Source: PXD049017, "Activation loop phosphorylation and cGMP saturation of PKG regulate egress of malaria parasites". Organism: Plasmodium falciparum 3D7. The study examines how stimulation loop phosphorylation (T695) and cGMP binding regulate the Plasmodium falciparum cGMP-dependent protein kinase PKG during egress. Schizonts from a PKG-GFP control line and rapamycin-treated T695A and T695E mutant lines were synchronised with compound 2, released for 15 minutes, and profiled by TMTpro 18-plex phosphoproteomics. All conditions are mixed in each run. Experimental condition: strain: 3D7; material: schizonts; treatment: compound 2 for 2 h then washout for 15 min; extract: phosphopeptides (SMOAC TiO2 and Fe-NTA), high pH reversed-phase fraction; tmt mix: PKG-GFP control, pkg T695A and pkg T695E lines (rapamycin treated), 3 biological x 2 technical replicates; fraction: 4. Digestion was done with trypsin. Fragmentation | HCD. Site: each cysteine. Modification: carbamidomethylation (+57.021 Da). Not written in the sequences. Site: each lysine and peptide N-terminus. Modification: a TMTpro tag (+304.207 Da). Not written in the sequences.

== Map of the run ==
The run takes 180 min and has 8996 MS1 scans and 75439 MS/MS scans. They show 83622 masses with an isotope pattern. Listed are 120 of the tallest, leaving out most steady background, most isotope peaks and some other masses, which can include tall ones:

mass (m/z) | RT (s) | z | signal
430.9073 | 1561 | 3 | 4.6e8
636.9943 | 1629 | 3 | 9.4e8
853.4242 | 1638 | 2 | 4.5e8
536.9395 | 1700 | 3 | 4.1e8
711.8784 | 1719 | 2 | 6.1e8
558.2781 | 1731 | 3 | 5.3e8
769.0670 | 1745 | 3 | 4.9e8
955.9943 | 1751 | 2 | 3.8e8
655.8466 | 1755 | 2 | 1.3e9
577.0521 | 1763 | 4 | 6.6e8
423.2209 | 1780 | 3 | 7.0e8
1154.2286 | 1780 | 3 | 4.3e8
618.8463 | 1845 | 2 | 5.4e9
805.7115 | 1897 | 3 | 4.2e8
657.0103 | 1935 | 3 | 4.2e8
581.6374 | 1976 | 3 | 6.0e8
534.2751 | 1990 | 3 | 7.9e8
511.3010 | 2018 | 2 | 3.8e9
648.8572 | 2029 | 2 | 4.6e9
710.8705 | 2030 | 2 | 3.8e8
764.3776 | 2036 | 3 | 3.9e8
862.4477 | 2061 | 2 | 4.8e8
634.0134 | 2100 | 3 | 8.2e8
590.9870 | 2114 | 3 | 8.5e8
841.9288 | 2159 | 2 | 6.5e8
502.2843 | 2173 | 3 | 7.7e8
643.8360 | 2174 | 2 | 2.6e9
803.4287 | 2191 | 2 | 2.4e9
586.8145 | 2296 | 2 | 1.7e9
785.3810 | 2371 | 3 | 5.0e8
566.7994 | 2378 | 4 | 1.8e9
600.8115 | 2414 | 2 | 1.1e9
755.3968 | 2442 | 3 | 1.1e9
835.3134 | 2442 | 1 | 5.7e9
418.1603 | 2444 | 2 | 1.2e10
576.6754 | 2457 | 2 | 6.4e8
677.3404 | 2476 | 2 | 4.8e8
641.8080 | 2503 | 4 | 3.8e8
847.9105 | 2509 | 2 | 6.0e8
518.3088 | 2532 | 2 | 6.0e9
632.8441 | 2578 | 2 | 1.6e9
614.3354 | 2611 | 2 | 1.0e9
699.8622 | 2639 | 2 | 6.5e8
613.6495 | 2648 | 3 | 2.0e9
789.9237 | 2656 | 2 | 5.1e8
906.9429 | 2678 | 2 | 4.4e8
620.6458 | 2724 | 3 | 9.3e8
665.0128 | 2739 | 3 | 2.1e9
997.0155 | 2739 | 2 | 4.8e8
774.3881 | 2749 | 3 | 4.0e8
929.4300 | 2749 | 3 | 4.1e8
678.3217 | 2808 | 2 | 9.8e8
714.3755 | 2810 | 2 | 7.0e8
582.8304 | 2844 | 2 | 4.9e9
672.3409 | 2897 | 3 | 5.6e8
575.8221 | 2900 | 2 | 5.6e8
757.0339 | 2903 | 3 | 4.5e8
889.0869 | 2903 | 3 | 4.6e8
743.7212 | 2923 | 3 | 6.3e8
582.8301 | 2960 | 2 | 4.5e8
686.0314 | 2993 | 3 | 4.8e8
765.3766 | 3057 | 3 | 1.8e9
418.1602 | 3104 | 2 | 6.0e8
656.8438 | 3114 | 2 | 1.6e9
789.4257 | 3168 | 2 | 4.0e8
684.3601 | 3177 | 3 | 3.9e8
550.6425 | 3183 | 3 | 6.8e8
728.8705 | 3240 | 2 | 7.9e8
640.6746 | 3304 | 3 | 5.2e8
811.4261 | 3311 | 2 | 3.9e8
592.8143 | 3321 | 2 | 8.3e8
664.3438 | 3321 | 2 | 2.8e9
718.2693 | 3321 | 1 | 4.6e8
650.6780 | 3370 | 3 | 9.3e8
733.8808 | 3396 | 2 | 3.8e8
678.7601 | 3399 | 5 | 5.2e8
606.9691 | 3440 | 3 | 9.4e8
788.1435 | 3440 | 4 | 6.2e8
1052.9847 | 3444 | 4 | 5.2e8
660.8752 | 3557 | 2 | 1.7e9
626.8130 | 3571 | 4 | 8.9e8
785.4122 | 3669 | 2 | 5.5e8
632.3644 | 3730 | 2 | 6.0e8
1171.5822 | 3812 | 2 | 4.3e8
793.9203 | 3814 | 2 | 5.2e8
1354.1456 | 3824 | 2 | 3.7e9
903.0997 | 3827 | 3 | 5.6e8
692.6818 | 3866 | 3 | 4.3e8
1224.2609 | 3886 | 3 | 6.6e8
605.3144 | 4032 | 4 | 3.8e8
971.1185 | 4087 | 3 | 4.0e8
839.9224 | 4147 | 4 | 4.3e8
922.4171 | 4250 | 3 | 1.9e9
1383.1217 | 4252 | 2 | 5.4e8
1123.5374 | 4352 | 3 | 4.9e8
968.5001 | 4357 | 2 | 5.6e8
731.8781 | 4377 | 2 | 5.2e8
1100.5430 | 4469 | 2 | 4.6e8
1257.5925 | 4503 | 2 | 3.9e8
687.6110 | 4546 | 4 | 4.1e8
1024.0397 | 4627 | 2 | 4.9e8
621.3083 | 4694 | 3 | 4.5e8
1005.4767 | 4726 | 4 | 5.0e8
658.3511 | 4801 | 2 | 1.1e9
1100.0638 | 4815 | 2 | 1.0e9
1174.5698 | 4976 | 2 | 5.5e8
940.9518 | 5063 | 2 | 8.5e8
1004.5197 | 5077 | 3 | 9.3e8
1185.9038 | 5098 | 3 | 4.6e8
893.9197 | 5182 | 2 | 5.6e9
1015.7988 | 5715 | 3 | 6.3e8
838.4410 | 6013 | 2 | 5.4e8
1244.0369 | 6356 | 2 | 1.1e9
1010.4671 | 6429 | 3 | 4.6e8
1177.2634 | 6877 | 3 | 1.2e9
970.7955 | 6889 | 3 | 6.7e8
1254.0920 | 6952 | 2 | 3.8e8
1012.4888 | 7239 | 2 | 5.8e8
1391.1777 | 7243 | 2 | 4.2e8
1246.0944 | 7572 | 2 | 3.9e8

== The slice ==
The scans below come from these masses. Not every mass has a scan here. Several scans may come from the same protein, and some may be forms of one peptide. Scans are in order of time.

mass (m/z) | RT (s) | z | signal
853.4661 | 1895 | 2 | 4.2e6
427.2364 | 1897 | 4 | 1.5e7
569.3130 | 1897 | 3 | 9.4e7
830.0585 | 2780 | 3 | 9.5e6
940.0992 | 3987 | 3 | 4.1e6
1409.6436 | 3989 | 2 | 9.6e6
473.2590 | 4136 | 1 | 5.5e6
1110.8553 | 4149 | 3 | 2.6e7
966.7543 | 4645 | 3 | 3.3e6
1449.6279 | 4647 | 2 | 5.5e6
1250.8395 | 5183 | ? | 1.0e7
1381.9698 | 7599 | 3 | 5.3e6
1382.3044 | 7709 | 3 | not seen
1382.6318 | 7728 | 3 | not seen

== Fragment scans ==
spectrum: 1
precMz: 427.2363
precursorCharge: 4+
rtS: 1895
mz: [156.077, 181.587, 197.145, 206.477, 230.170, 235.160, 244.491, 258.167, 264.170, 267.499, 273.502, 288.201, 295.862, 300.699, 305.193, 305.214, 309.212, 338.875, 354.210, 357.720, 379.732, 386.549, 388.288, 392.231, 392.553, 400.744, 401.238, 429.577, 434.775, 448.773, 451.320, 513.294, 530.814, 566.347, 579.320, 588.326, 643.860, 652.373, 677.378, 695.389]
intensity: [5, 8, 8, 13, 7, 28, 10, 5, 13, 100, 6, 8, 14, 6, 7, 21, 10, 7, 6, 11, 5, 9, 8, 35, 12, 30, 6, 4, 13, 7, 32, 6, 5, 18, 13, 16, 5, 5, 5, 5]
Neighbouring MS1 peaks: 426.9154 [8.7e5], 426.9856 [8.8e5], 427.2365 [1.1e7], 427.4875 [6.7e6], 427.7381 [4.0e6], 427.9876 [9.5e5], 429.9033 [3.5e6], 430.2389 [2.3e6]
Assignments: 451.32 = y1 | 566.35 = y2 | 695.39 = y3 | 309.21 = b2(2+) | 206.48 = b2(3+) | 244.49 = b3(3+) | 677.38 = y3-18 | 300.70 = b2-17(2+) | 357.72 = b3-17(2+) | 400.74 = b4-98(2+) | 579.32 = b7-98(2+) | 305.21 = intact tag
Interpretation: RRNS(+79.97)LEDK 99%
Source protein: Adenylyl cyclase beta (PF3D7_0802600, C0H4R1)

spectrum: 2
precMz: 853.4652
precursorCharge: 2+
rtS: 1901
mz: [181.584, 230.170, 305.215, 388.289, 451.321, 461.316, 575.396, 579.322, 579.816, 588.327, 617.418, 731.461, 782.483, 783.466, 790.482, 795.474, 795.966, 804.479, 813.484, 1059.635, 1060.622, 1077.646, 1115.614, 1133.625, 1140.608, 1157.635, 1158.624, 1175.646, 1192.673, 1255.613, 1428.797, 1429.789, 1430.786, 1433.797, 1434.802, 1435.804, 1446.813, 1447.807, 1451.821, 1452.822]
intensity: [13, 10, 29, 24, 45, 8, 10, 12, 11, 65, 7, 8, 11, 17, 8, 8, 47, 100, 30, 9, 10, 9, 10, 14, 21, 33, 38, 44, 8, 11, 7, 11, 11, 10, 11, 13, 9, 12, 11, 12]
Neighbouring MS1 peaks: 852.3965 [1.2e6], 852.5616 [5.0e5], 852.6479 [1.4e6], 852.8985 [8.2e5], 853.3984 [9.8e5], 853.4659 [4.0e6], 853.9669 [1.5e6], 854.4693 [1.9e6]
Assignments: 451.32 = y1 | 461.32 = b1 | 617.42 = b2 | 731.46 = b3 | 1255.61 = b7 | 1157.64 = b7-98 | 579.32 = b7-98(2+) | 804.48 = p-98(2+) | 305.22 = intact tag
Interpretation: RRNS(+79.97)LEDK 98%
Source protein: Adenylyl cyclase beta (PF3D7_0802600, C0H4R1)

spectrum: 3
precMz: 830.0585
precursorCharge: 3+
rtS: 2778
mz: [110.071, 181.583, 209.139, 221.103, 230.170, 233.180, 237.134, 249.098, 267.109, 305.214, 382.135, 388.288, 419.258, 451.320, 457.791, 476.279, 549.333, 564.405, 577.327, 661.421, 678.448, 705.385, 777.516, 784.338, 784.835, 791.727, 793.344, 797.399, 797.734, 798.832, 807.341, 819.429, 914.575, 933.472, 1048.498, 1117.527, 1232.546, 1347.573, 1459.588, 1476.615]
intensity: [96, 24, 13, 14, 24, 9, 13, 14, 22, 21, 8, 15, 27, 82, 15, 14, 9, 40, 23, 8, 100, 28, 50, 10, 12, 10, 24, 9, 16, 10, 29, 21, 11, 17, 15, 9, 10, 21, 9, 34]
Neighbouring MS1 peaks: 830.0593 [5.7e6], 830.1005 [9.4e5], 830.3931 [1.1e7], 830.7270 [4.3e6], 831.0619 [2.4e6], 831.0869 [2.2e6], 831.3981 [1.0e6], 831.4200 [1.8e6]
Assignments: 451.32 = y1 | 564.41 = y2 | 678.45 = y3 | 777.52 = y4 | 914.58 = y5 | 457.79 = y5(2+) | 419.26 = b1 | 476.28 = b2 | 577.33 = b3 | 705.39 = b4 | 819.43 = b5 | 933.47 = b6 | 1048.50 = b7 | 661.42 = y3-17 | 1117.53 = b8-98 | 1232.55 = b9-98 | 1347.57 = b10-98 | 1476.62 = b11-98 | 807.34 = b12-98(2+) | 549.33 = a3 | 797.40 = p-98(3+) | 209.14 = internal-HV-28 | 237.13 = internal-HV | 249.10 = internal-EH-18 | 267.11 = internal-EH | 382.14 = internal-DEH | 110.07 = immonium H | 305.21 = intact tag | 797.73 = p-98(3+) isotope
Interpretation: NGTQNNDS(+79.97)DDEHVNLK 99%
Source protein: Adenylyl cyclase beta (PF3D7_0802600, C0H4R1)

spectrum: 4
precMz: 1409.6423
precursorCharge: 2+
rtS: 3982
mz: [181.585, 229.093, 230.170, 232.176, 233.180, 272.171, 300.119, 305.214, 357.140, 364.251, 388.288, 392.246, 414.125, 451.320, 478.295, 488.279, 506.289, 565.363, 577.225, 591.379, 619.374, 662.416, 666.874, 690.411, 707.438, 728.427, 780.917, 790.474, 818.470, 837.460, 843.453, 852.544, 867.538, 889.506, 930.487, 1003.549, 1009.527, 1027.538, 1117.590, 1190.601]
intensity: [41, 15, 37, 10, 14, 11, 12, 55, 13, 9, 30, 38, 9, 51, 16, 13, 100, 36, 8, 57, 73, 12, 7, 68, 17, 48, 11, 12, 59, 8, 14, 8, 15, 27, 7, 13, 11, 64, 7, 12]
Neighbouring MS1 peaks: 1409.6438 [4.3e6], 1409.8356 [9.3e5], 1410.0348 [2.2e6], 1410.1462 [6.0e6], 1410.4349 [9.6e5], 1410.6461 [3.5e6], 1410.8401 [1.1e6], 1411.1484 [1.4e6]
Assignments: 451.32 = y1 | 565.36 = y2 | 728.43 = y3 | 843.45 = y4 | 930.49 = y5 | 1027.54 = y6 | 1190.60 = y7 | 392.25 = b1 | 506.29 = b2 | 619.37 = b3 | 690.41 = b4 | 818.47 = b5 | 889.51 = b6 | 1003.55 = b7 | 1117.59 = b8 | 1009.53 = y6-18 | 488.28 = b2-18 | 364.25 = a1 | 478.30 = a2 | 591.38 = a3 | 662.42 = a4 | 790.47 = a5 | 229.09 = internal-NN | 300.12 = internal-PSD | 577.23 = internal-PSDYN | 305.21 = intact tag
Interpretation: SNIAQANNS(+79.97)DDNYPSDYNK 99%
Source protein: Adenylyl cyclase beta (PF3D7_0802600, C0H4R1)

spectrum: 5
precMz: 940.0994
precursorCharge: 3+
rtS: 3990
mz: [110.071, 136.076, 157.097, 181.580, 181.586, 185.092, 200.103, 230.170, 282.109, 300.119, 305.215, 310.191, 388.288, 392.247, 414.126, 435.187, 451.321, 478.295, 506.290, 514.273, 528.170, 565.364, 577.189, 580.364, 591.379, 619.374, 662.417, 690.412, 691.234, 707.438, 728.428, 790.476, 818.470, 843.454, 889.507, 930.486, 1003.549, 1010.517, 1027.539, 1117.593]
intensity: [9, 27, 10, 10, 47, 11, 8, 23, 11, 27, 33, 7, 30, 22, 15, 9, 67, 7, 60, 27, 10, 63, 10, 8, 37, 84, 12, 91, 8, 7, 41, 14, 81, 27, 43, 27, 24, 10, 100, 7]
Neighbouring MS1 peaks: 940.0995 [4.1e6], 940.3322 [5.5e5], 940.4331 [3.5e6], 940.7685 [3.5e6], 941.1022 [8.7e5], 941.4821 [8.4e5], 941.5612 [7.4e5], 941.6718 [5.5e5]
The same neutral mass as scan 4, at another charge and at about the same time. The peaks in common include scan 4's b7, b8, y1, y2, y3, y4, y5 and y6.
Assignments: 451.32 = y1 | 565.36 = y2 | 728.43 = y3 | 843.45 = y4 | 930.49 = y5 | 1027.54 = y6 | 514.27 = y6(2+) | 392.25 = b1 | 506.29 = b2 | 619.37 = b3 | 690.41 = b4 | 818.47 = b5 | 889.51 = b6 | 1003.55 = b7 | 1117.59 = b8 | 1010.52 = y6-17 | 478.30 = a2 | 591.38 = a3 | 662.42 = a4 | 790.48 = a5 | 157.10 = internal-PS-28 | 185.09 = internal-PS | 200.10 = internal-AQ | 282.11 = internal-PSD-18 | 300.12 = internal-PSD | 136.08 = immonium Y | 305.22 = intact tag
Interpretation: SNIAQANNS(+79.97)DDNYPSDYNK 95%; alternatively SNIAQANNSDDNY(+79.97)PSDYNK 5%
Localization is not certain.
Source protein: Adenylyl cyclase beta (PF3D7_0802600, C0H4R1)

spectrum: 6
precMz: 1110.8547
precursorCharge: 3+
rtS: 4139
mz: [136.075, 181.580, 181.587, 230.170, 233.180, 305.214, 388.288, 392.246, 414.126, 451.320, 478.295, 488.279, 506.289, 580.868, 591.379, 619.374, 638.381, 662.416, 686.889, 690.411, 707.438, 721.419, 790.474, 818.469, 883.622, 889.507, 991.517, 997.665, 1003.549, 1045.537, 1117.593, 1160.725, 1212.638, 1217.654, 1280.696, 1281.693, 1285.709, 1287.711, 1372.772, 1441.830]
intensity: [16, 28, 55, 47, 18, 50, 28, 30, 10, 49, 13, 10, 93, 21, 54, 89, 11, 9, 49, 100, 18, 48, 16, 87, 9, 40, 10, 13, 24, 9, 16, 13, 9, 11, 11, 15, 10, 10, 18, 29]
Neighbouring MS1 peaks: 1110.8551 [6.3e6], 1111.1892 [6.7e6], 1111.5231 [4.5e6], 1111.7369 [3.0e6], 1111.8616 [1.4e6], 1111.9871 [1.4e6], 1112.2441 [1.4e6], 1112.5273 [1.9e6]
Compared with scan 5, the neutral mass is about 512.27 Da heavier. The peaks in common include that scan's b2, b3, b4, b5, b6, b7, b8 and y1.
Assignments: 451.32 = y1 | 883.62 = y2 | 997.67 = y3 | 1160.73 = y4 | 580.87 = y4(2+) | 638.38 = y5(2+) | 392.25 = b1 | 506.29 = b2 | 619.37 = b3 | 690.41 = b4 | 818.47 = b5 | 889.51 = b6 | 1003.55 = b7 | 1117.59 = b8 | 1441.83 = y7-98 | 721.42 = y7-98(2+) | 488.28 = b2-18 | 478.30 = a2 | 591.38 = a3 | 662.42 = a4 | 790.47 = a5 | 136.08 = immonium Y | 305.21 = intact tag
Interpretation: SNIAQANNS(+79.97)DDNYPS(+79.97)DYNKK 85%; alternatively SNIAQANNSDDNY(+79.97)PS(+79.97)DYNKK 15%
Localization is not certain.
Source protein: Adenylyl cyclase beta (PF3D7_0802600, C0H4R1)

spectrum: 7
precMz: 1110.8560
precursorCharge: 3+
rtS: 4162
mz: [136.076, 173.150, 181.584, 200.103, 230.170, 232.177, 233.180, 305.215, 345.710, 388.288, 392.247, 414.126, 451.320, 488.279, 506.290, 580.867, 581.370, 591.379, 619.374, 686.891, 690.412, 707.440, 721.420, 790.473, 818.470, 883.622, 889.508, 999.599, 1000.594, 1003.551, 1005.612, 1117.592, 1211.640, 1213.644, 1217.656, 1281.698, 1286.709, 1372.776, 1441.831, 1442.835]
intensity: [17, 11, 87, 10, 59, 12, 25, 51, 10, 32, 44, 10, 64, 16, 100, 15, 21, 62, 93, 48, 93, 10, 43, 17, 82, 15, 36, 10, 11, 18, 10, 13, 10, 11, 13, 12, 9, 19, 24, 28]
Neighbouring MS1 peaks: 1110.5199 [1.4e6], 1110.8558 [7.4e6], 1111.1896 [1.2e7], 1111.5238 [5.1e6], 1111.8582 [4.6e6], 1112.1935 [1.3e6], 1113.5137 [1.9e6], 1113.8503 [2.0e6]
Same precursor as scan 6 and at about the same time. The peaks in common include that scan's b4, b5, b6, b7, b8, y1, y2 and y4(2+).
Assignments: 451.32 = y1 | 883.62 = y2 | 580.87 = y4(2+) | 392.25 = b1 | 506.29 = b2 | 619.37 = b3 | 690.41 = b4 | 818.47 = b5 | 889.51 = b6 | 1003.55 = b7 | 1117.59 = b8 | 1441.83 = y7-98 | 721.42 = y7-98(2+) | 488.28 = b2-18 | 591.38 = a3 | 790.47 = a5 | 200.10 = internal-AQ | 136.08 = immonium Y | 305.22 = intact tag | 581.37 = y4(2+) isotope | 1442.84 = y7-98 isotope
Interpretation: SNIAQANNS(+79.97)DDNYPS(+79.97)DYNKK 85%; alternatively SNIAQANNSDDNY(+79.97)PS(+79.97)DYNKK 15%
Localization is not certain.
Source protein: Adenylyl cyclase beta (PF3D7_0802600, C0H4R1)

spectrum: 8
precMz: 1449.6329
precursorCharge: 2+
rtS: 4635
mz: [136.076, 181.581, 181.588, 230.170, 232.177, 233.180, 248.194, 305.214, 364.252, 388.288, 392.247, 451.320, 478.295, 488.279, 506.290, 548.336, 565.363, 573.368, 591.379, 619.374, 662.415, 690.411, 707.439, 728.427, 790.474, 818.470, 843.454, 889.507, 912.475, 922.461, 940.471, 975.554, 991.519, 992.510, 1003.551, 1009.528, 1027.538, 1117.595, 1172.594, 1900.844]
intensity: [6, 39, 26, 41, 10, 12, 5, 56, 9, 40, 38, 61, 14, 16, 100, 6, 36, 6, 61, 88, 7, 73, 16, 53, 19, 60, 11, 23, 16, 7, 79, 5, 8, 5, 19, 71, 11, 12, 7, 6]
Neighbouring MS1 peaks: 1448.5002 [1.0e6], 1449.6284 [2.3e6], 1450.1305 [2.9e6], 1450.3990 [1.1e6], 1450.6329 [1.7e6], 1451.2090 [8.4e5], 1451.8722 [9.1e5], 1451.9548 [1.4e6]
Relative to scan 5, the neutral mass is about 79.97 Da heavier. Recurring here: that scan's b5, b6, b7, b8, y1, y2, y3 and y4.
Assignments: 451.32 = y1 | 565.36 = y2 | 728.43 = y3 | 843.45 = y4 | 392.25 = b1 | 506.29 = b2 | 619.37 = b3 | 690.41 = b4 | 818.47 = b5 | 889.51 = b6 | 1003.55 = b7 | 1117.60 = b8 | 548.34 = y2-17 | 912.48 = y5-98 | 1009.53 = y6-98 | 1172.59 = y7-98 | 488.28 = b2-18 | 364.25 = a1 | 478.30 = a2 | 591.38 = a3 | 662.42 = a4 | 790.47 = a5 | 975.55 = a7 | 136.08 = immonium Y | 305.21 = intact tag
Interpretation: SNIAQANNS(+79.97)DDNYPS(+79.97)DYNK 99%
Source protein: Adenylyl cyclase beta (PF3D7_0802600, C0H4R1)

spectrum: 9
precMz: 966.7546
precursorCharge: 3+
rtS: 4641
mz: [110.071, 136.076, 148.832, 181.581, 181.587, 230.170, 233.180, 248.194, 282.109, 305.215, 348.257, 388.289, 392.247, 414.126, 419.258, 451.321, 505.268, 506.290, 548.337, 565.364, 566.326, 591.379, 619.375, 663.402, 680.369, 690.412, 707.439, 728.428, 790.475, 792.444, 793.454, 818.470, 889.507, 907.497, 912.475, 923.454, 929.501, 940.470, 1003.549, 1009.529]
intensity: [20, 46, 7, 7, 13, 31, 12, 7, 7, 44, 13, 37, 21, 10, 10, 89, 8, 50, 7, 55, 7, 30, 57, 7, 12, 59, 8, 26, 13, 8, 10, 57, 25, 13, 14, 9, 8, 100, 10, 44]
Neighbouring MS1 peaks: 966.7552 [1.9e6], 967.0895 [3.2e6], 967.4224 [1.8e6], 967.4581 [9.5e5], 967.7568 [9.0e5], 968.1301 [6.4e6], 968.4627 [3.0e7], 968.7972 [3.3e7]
The same neutral mass as scan 8, in a different charge state and at about the same time. The peaks in common include that scan's b3, b4, b5, b6, b7, y1, y2 and y3.
Assignments: 451.32 = y1 | 565.36 = y2 | 728.43 = y3 | 392.25 = b1 | 506.29 = b2 | 619.38 = b3 | 690.41 = b4 | 818.47 = b5 | 889.51 = b6 | 1003.55 = b7 | 548.34 = y2-17 | 912.48 = y5-98 | 1009.53 = y6-98 | 505.27 = y6-98(2+) | 591.38 = a3 | 790.48 = a5 | 136.08 = immonium Y | 305.22 = intact tag
Interpretation: SNIAQANNS(+79.97)DDNYPS(+79.97)DYNK 95%
Source protein: Adenylyl cyclase beta (PF3D7_0802600, C0H4R1)

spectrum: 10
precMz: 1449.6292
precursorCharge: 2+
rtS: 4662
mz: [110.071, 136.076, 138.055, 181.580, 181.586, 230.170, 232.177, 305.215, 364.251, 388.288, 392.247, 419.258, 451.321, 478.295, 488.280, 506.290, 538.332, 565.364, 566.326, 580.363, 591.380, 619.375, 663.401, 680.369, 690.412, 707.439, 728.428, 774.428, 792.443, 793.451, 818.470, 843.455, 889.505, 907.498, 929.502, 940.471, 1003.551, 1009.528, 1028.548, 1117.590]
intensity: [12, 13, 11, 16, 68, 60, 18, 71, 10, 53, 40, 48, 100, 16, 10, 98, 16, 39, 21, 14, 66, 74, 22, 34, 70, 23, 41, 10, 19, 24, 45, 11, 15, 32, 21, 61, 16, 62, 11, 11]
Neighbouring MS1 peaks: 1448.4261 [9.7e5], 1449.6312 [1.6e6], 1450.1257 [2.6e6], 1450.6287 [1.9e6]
Same neutral mass as scan 9, in a different charge state and at about the same time. Recurring here: scan 9's b3, b4, b5, b6, b7, y1, y2 and y3.
Assignments: 451.32 = y1 | 565.36 = y2 | 728.43 = y3 | 843.46 = y4 | 392.25 = b1 | 506.29 = b2 | 619.38 = b3 | 690.41 = b4 | 818.47 = b5 | 889.51 = b6 | 1003.55 = b7 | 1117.59 = b8 | 1009.53 = y6-98 | 488.28 = b2-18 | 364.25 = a1 | 478.30 = a2 | 591.38 = a3 | 136.08 = immonium Y | 305.22 = intact tag
Interpretation: SNIAQANNS(+79.97)DDNYPS(+79.97)DYNK 98%
Source protein: Adenylyl cyclase beta (PF3D7_0802600, C0H4R1)

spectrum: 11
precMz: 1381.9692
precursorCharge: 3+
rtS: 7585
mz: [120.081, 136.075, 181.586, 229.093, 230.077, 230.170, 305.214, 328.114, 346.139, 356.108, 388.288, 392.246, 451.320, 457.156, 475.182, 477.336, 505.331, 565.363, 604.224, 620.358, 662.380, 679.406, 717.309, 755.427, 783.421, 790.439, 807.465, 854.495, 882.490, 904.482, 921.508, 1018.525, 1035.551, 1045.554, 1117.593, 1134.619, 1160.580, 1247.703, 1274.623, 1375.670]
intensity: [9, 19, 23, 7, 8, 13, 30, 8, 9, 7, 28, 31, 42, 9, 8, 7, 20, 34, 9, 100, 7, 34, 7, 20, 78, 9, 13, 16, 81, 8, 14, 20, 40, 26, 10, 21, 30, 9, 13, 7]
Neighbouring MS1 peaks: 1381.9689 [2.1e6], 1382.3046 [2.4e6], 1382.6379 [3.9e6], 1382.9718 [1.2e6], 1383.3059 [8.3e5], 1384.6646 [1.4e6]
Assignments: 451.32 = y1 | 565.36 = y2 | 679.41 = y3 | 807.47 = y4 | 921.51 = y5 | 1035.55 = y6 | 1134.62 = y7 | 1247.70 = y8 | 392.25 = b1 | 505.33 = b2 | 620.36 = b3 | 783.42 = b4 | 882.49 = b5 | 1045.55 = b6 | 1160.58 = b7 | 1274.62 = b8 | 1375.67 = b9 | 662.38 = y3-17 | 790.44 = y4-17 | 904.48 = y5-17 | 1018.53 = y6-17 | 1117.59 = y7-17 | 477.34 = a2 | 755.43 = a4 | 854.50 = a5 | 229.09 = internal-NN | 230.08 = internal-DN | 120.08 = immonium F | 136.08 = immonium Y | 305.21 = intact tag
Interpretation: SIDYVYDNTS(+79.97)NDNNYFTDEELLVNNQNNK 65%; alternatively SIDYVYDNTSNDNNYFT(+79.97)DEELLVNNQNNK 25%; alternatively SIDYVYDNTSNDNNY(+79.97)FTDEELLVNNQNNK 5%
Localization is not certain.
Source protein: Adenylyl cyclase beta (PF3D7_0802600, C0H4R1)

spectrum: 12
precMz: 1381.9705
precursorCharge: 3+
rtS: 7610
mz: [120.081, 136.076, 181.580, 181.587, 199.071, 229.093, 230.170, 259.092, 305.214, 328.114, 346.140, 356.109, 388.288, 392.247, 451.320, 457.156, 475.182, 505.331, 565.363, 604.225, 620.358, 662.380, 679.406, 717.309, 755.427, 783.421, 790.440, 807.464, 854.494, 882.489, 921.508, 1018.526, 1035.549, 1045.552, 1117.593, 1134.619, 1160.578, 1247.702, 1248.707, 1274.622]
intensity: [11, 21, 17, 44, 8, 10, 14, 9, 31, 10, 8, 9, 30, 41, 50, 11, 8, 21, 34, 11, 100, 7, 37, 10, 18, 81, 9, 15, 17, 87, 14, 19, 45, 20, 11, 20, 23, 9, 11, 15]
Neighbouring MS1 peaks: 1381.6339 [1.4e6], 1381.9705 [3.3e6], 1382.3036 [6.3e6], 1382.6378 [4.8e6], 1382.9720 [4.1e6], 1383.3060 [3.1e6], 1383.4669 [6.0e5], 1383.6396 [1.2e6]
Assignments: 451.32 = y1 | 565.36 = y2 | 679.41 = y3 | 807.46 = y4 | 921.51 = y5 | 1035.55 = y6 | 1134.62 = y7 | 1247.70 = y8 | 392.25 = b1 | 505.33 = b2 | 620.36 = b3 | 783.42 = b4 | 882.49 = b5 | 1045.55 = b6 | 1160.58 = b7 | 1274.62 = b8 | 662.38 = y3-17 | 790.44 = y4-17 | 1018.53 = y6-17 | 1117.59 = y7-17 | 755.43 = a4 | 854.49 = a5 | 229.09 = internal-NN | 259.09 = internal-EE | 120.08 = immonium F | 136.08 = immonium Y | 305.21 = intact tag | 1248.71 = y8 isotope
Interpretation: SIDYVYDNTS(+79.97)NDNNYFTDEELLVNNQNNK 55%; alternatively SIDYVYDNT(+79.97)SNDNNYFTDEELLVNNQNNK 20%; alternatively SIDYVYDNTSNDNNYFT(+79.97)DEELLVNNQNNK 20%
Localization is not certain.
Source protein: Adenylyl cyclase beta (PF3D7_0802600, C0H4R1)

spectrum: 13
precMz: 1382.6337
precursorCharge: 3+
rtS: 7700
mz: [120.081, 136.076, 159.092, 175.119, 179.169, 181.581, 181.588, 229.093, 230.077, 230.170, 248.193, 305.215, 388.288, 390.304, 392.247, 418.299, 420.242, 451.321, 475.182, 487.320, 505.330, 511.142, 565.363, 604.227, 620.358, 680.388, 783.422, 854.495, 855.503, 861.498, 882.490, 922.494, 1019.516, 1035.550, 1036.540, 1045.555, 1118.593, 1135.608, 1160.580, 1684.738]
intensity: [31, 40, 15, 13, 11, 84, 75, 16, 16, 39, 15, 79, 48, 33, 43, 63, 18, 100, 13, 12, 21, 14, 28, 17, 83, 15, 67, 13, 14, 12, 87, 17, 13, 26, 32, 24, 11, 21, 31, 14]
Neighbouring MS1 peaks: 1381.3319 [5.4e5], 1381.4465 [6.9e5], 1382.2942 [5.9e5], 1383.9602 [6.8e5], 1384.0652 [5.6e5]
Assignments: 451.32 = y1 | 565.36 = y2 | 680.39 = y3 | 922.49 = y5 | 1036.54 = y6 | 1135.61 = y7 | 392.25 = b1 | 505.33 = b2 | 620.36 = b3 | 783.42 = b4 | 882.49 = b5 | 1045.56 = b6 | 1160.58 = b7 | 1019.52 = y6-17 | 487.32 = b2-18 | 854.50 = a5 | 229.09 = internal-NN | 230.08 = internal-DN | 120.08 = immonium F | 136.08 = immonium Y | 305.22 = intact tag | 855.50 = a5 isotope
Interpretation: SIDYVYDNT(+79.97)SNDNNYFTDEELLVNNQN(+0.98)NK via the M+1 peak 85%
Source protein: Adenylyl cyclase beta (PF3D7_0802600, C0H4R1)

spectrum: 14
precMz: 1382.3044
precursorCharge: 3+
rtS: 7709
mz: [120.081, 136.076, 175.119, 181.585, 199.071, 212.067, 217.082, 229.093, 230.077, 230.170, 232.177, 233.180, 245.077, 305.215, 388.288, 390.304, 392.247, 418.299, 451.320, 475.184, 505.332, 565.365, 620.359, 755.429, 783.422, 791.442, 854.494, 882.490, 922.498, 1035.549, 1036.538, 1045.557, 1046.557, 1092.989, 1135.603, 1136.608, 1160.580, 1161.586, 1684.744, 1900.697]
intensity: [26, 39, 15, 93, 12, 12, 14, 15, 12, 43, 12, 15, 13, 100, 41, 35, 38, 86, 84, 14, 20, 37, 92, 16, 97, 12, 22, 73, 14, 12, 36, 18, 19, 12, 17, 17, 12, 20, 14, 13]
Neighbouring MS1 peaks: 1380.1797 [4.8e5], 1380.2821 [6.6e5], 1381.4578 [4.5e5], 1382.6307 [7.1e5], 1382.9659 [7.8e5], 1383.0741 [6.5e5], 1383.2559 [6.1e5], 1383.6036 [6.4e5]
Assignments: 451.32 = y1 | 565.37 = y2 | 922.50 = y5 | 1036.54 = y6 | 1135.60 = y7 | 392.25 = b1 | 505.33 = b2 | 620.36 = b3 | 783.42 = b4 | 882.49 = b5 | 1045.56 = b6 | 1160.58 = b7 | 755.43 = a4 | 854.49 = a5 | 199.07 = internal-TD-18 | 217.08 = internal-TD | 229.09 = internal-NN | 230.08 = internal-DN | 245.08 = internal-DE | 120.08 = immonium F | 136.08 = immonium Y | 305.22 = intact tag | 1046.56 = b6 isotope | 1136.61 = y7 isotope
Interpretation: SIDYVYDNT(+79.97)SNDNNYFTDEELLVNNQN(+0.98)NK 65%; alternatively SIDYVYDNT(+79.97)SNDNNYFTDEELLVNN(+0.98)QNNK 15%; alternatively SIDYVYDNT(+79.97)SNDNNYFTDEELLVNNQ(+0.98)NNK 5%
Source protein: Adenylyl cyclase beta (PF3D7_0802600, C0H4R1)

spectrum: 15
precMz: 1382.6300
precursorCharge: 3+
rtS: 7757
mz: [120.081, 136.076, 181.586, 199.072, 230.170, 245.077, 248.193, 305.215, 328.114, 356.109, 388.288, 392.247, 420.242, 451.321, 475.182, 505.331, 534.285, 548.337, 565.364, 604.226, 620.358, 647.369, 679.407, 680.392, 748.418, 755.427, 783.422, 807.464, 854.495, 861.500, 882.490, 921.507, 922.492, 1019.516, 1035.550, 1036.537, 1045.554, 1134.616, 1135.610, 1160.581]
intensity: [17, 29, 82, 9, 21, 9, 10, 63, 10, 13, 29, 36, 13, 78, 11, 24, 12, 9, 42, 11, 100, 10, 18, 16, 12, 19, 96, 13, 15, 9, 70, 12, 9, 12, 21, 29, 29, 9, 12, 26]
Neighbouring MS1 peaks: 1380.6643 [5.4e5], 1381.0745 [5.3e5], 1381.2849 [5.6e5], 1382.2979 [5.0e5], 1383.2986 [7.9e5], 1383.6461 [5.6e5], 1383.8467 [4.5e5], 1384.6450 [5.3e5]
Assignments: 451.32 = y1 | 565.36 = y2 | 679.41 = y3 | 807.46 = y4 | 921.51 = y5 | 1036.54 = y6 | 1135.61 = y7 | 392.25 = b1 | 505.33 = b2 | 620.36 = b3 | 783.42 = b4 | 882.49 = b5 | 1045.55 = b6 | 1160.58 = b7 | 548.34 = y2-17 | 1019.52 = y6-17 | 755.43 = a4 | 854.50 = a5 | 245.08 = internal-DE | 120.08 = immonium F | 136.08 = immonium Y | 305.22 = intact tag
Interpretation: SIDYVYDNTS(+79.97)NDNNYFTDEELLVN(+0.98)NQNNK via the M+1 peak 35%; alternatively SIDYVYDNTS(+79.97)NDNNYFTDEELLVNN(+0.98)QNNK via the M+1 peak 25%; alternatively SIDYVYDNTS(+79.97)NDN(+0.98)NYFTDEELLVNNQNNK via the M+1 peak 5%; alternatively SIDYVYDNTS(+79.97)N(+0.98)DNNYFTDEELLVNNQNNK via the M+1 peak 5%
Source protein: Adenylyl cyclase beta (PF3D7_0802600, C0H4R1), if the peptide is right

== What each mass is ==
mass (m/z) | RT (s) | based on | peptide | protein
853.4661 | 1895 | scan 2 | RRNS(+79.97)LEDK | Adenylyl cyclase beta (C0H4R1)
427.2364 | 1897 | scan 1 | RRNS(+79.97)LEDK | Adenylyl cyclase beta (C0H4R1)
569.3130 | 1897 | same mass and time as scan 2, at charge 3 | RRNS(+79.97)LEDK | Adenylyl cyclase beta (C0H4R1)
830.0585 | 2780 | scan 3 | NGTQNNDS(+79.97)DDEHVNLK | Adenylyl cyclase beta (C0H4R1)
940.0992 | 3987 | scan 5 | SNIAQANNS(+79.97)DDNYPSDYNK (site uncertain) | Adenylyl cyclase beta (C0H4R1)
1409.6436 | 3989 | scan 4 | SNIAQANNS(+79.97)DDNYPSDYNK | Adenylyl cyclase beta (C0H4R1)
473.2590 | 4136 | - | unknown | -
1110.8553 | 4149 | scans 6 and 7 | SNIAQANNS(+79.97)DDNYPS(+79.97)DYNKK (site uncertain) | Adenylyl cyclase beta (C0H4R1)
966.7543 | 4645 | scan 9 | SNIAQANNS(+79.97)DDNYPS(+79.97)DYNK | Adenylyl cyclase beta (C0H4R1)
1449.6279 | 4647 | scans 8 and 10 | SNIAQANNS(+79.97)DDNYPS(+79.97)DYNK | Adenylyl cyclase beta (C0H4R1)
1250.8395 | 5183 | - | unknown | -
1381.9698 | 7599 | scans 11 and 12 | SIDYVYDNTS(+79.97)NDNNYFTDEELLVNNQNNK (site uncertain) | Adenylyl cyclase beta (C0H4R1)
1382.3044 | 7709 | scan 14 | SIDYVYDNT(+79.97)SNDNNYFTDEELLVNNQN(+0.98)NK (uncertain) | Adenylyl cyclase beta (C0H4R1)
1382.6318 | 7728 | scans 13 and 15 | SIDYVYDNT(+79.97)SNDNNYFTDEELLVNNQN(+0.98)NK via the M+1 peak | Adenylyl cyclase beta (C0H4R1)

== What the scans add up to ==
- Scans 1, 2, 3, 4, 5, 6, 7, 8, 9, 10, 11, 12, 13 and 14: 5 peptides of Adenylyl cyclase beta (PF3D7_0802600, C0H4R1). These scans cover residues 190-205, 276-295, 550-557 and 786-814 of its 2279 residues. Scan 15 may belong here too.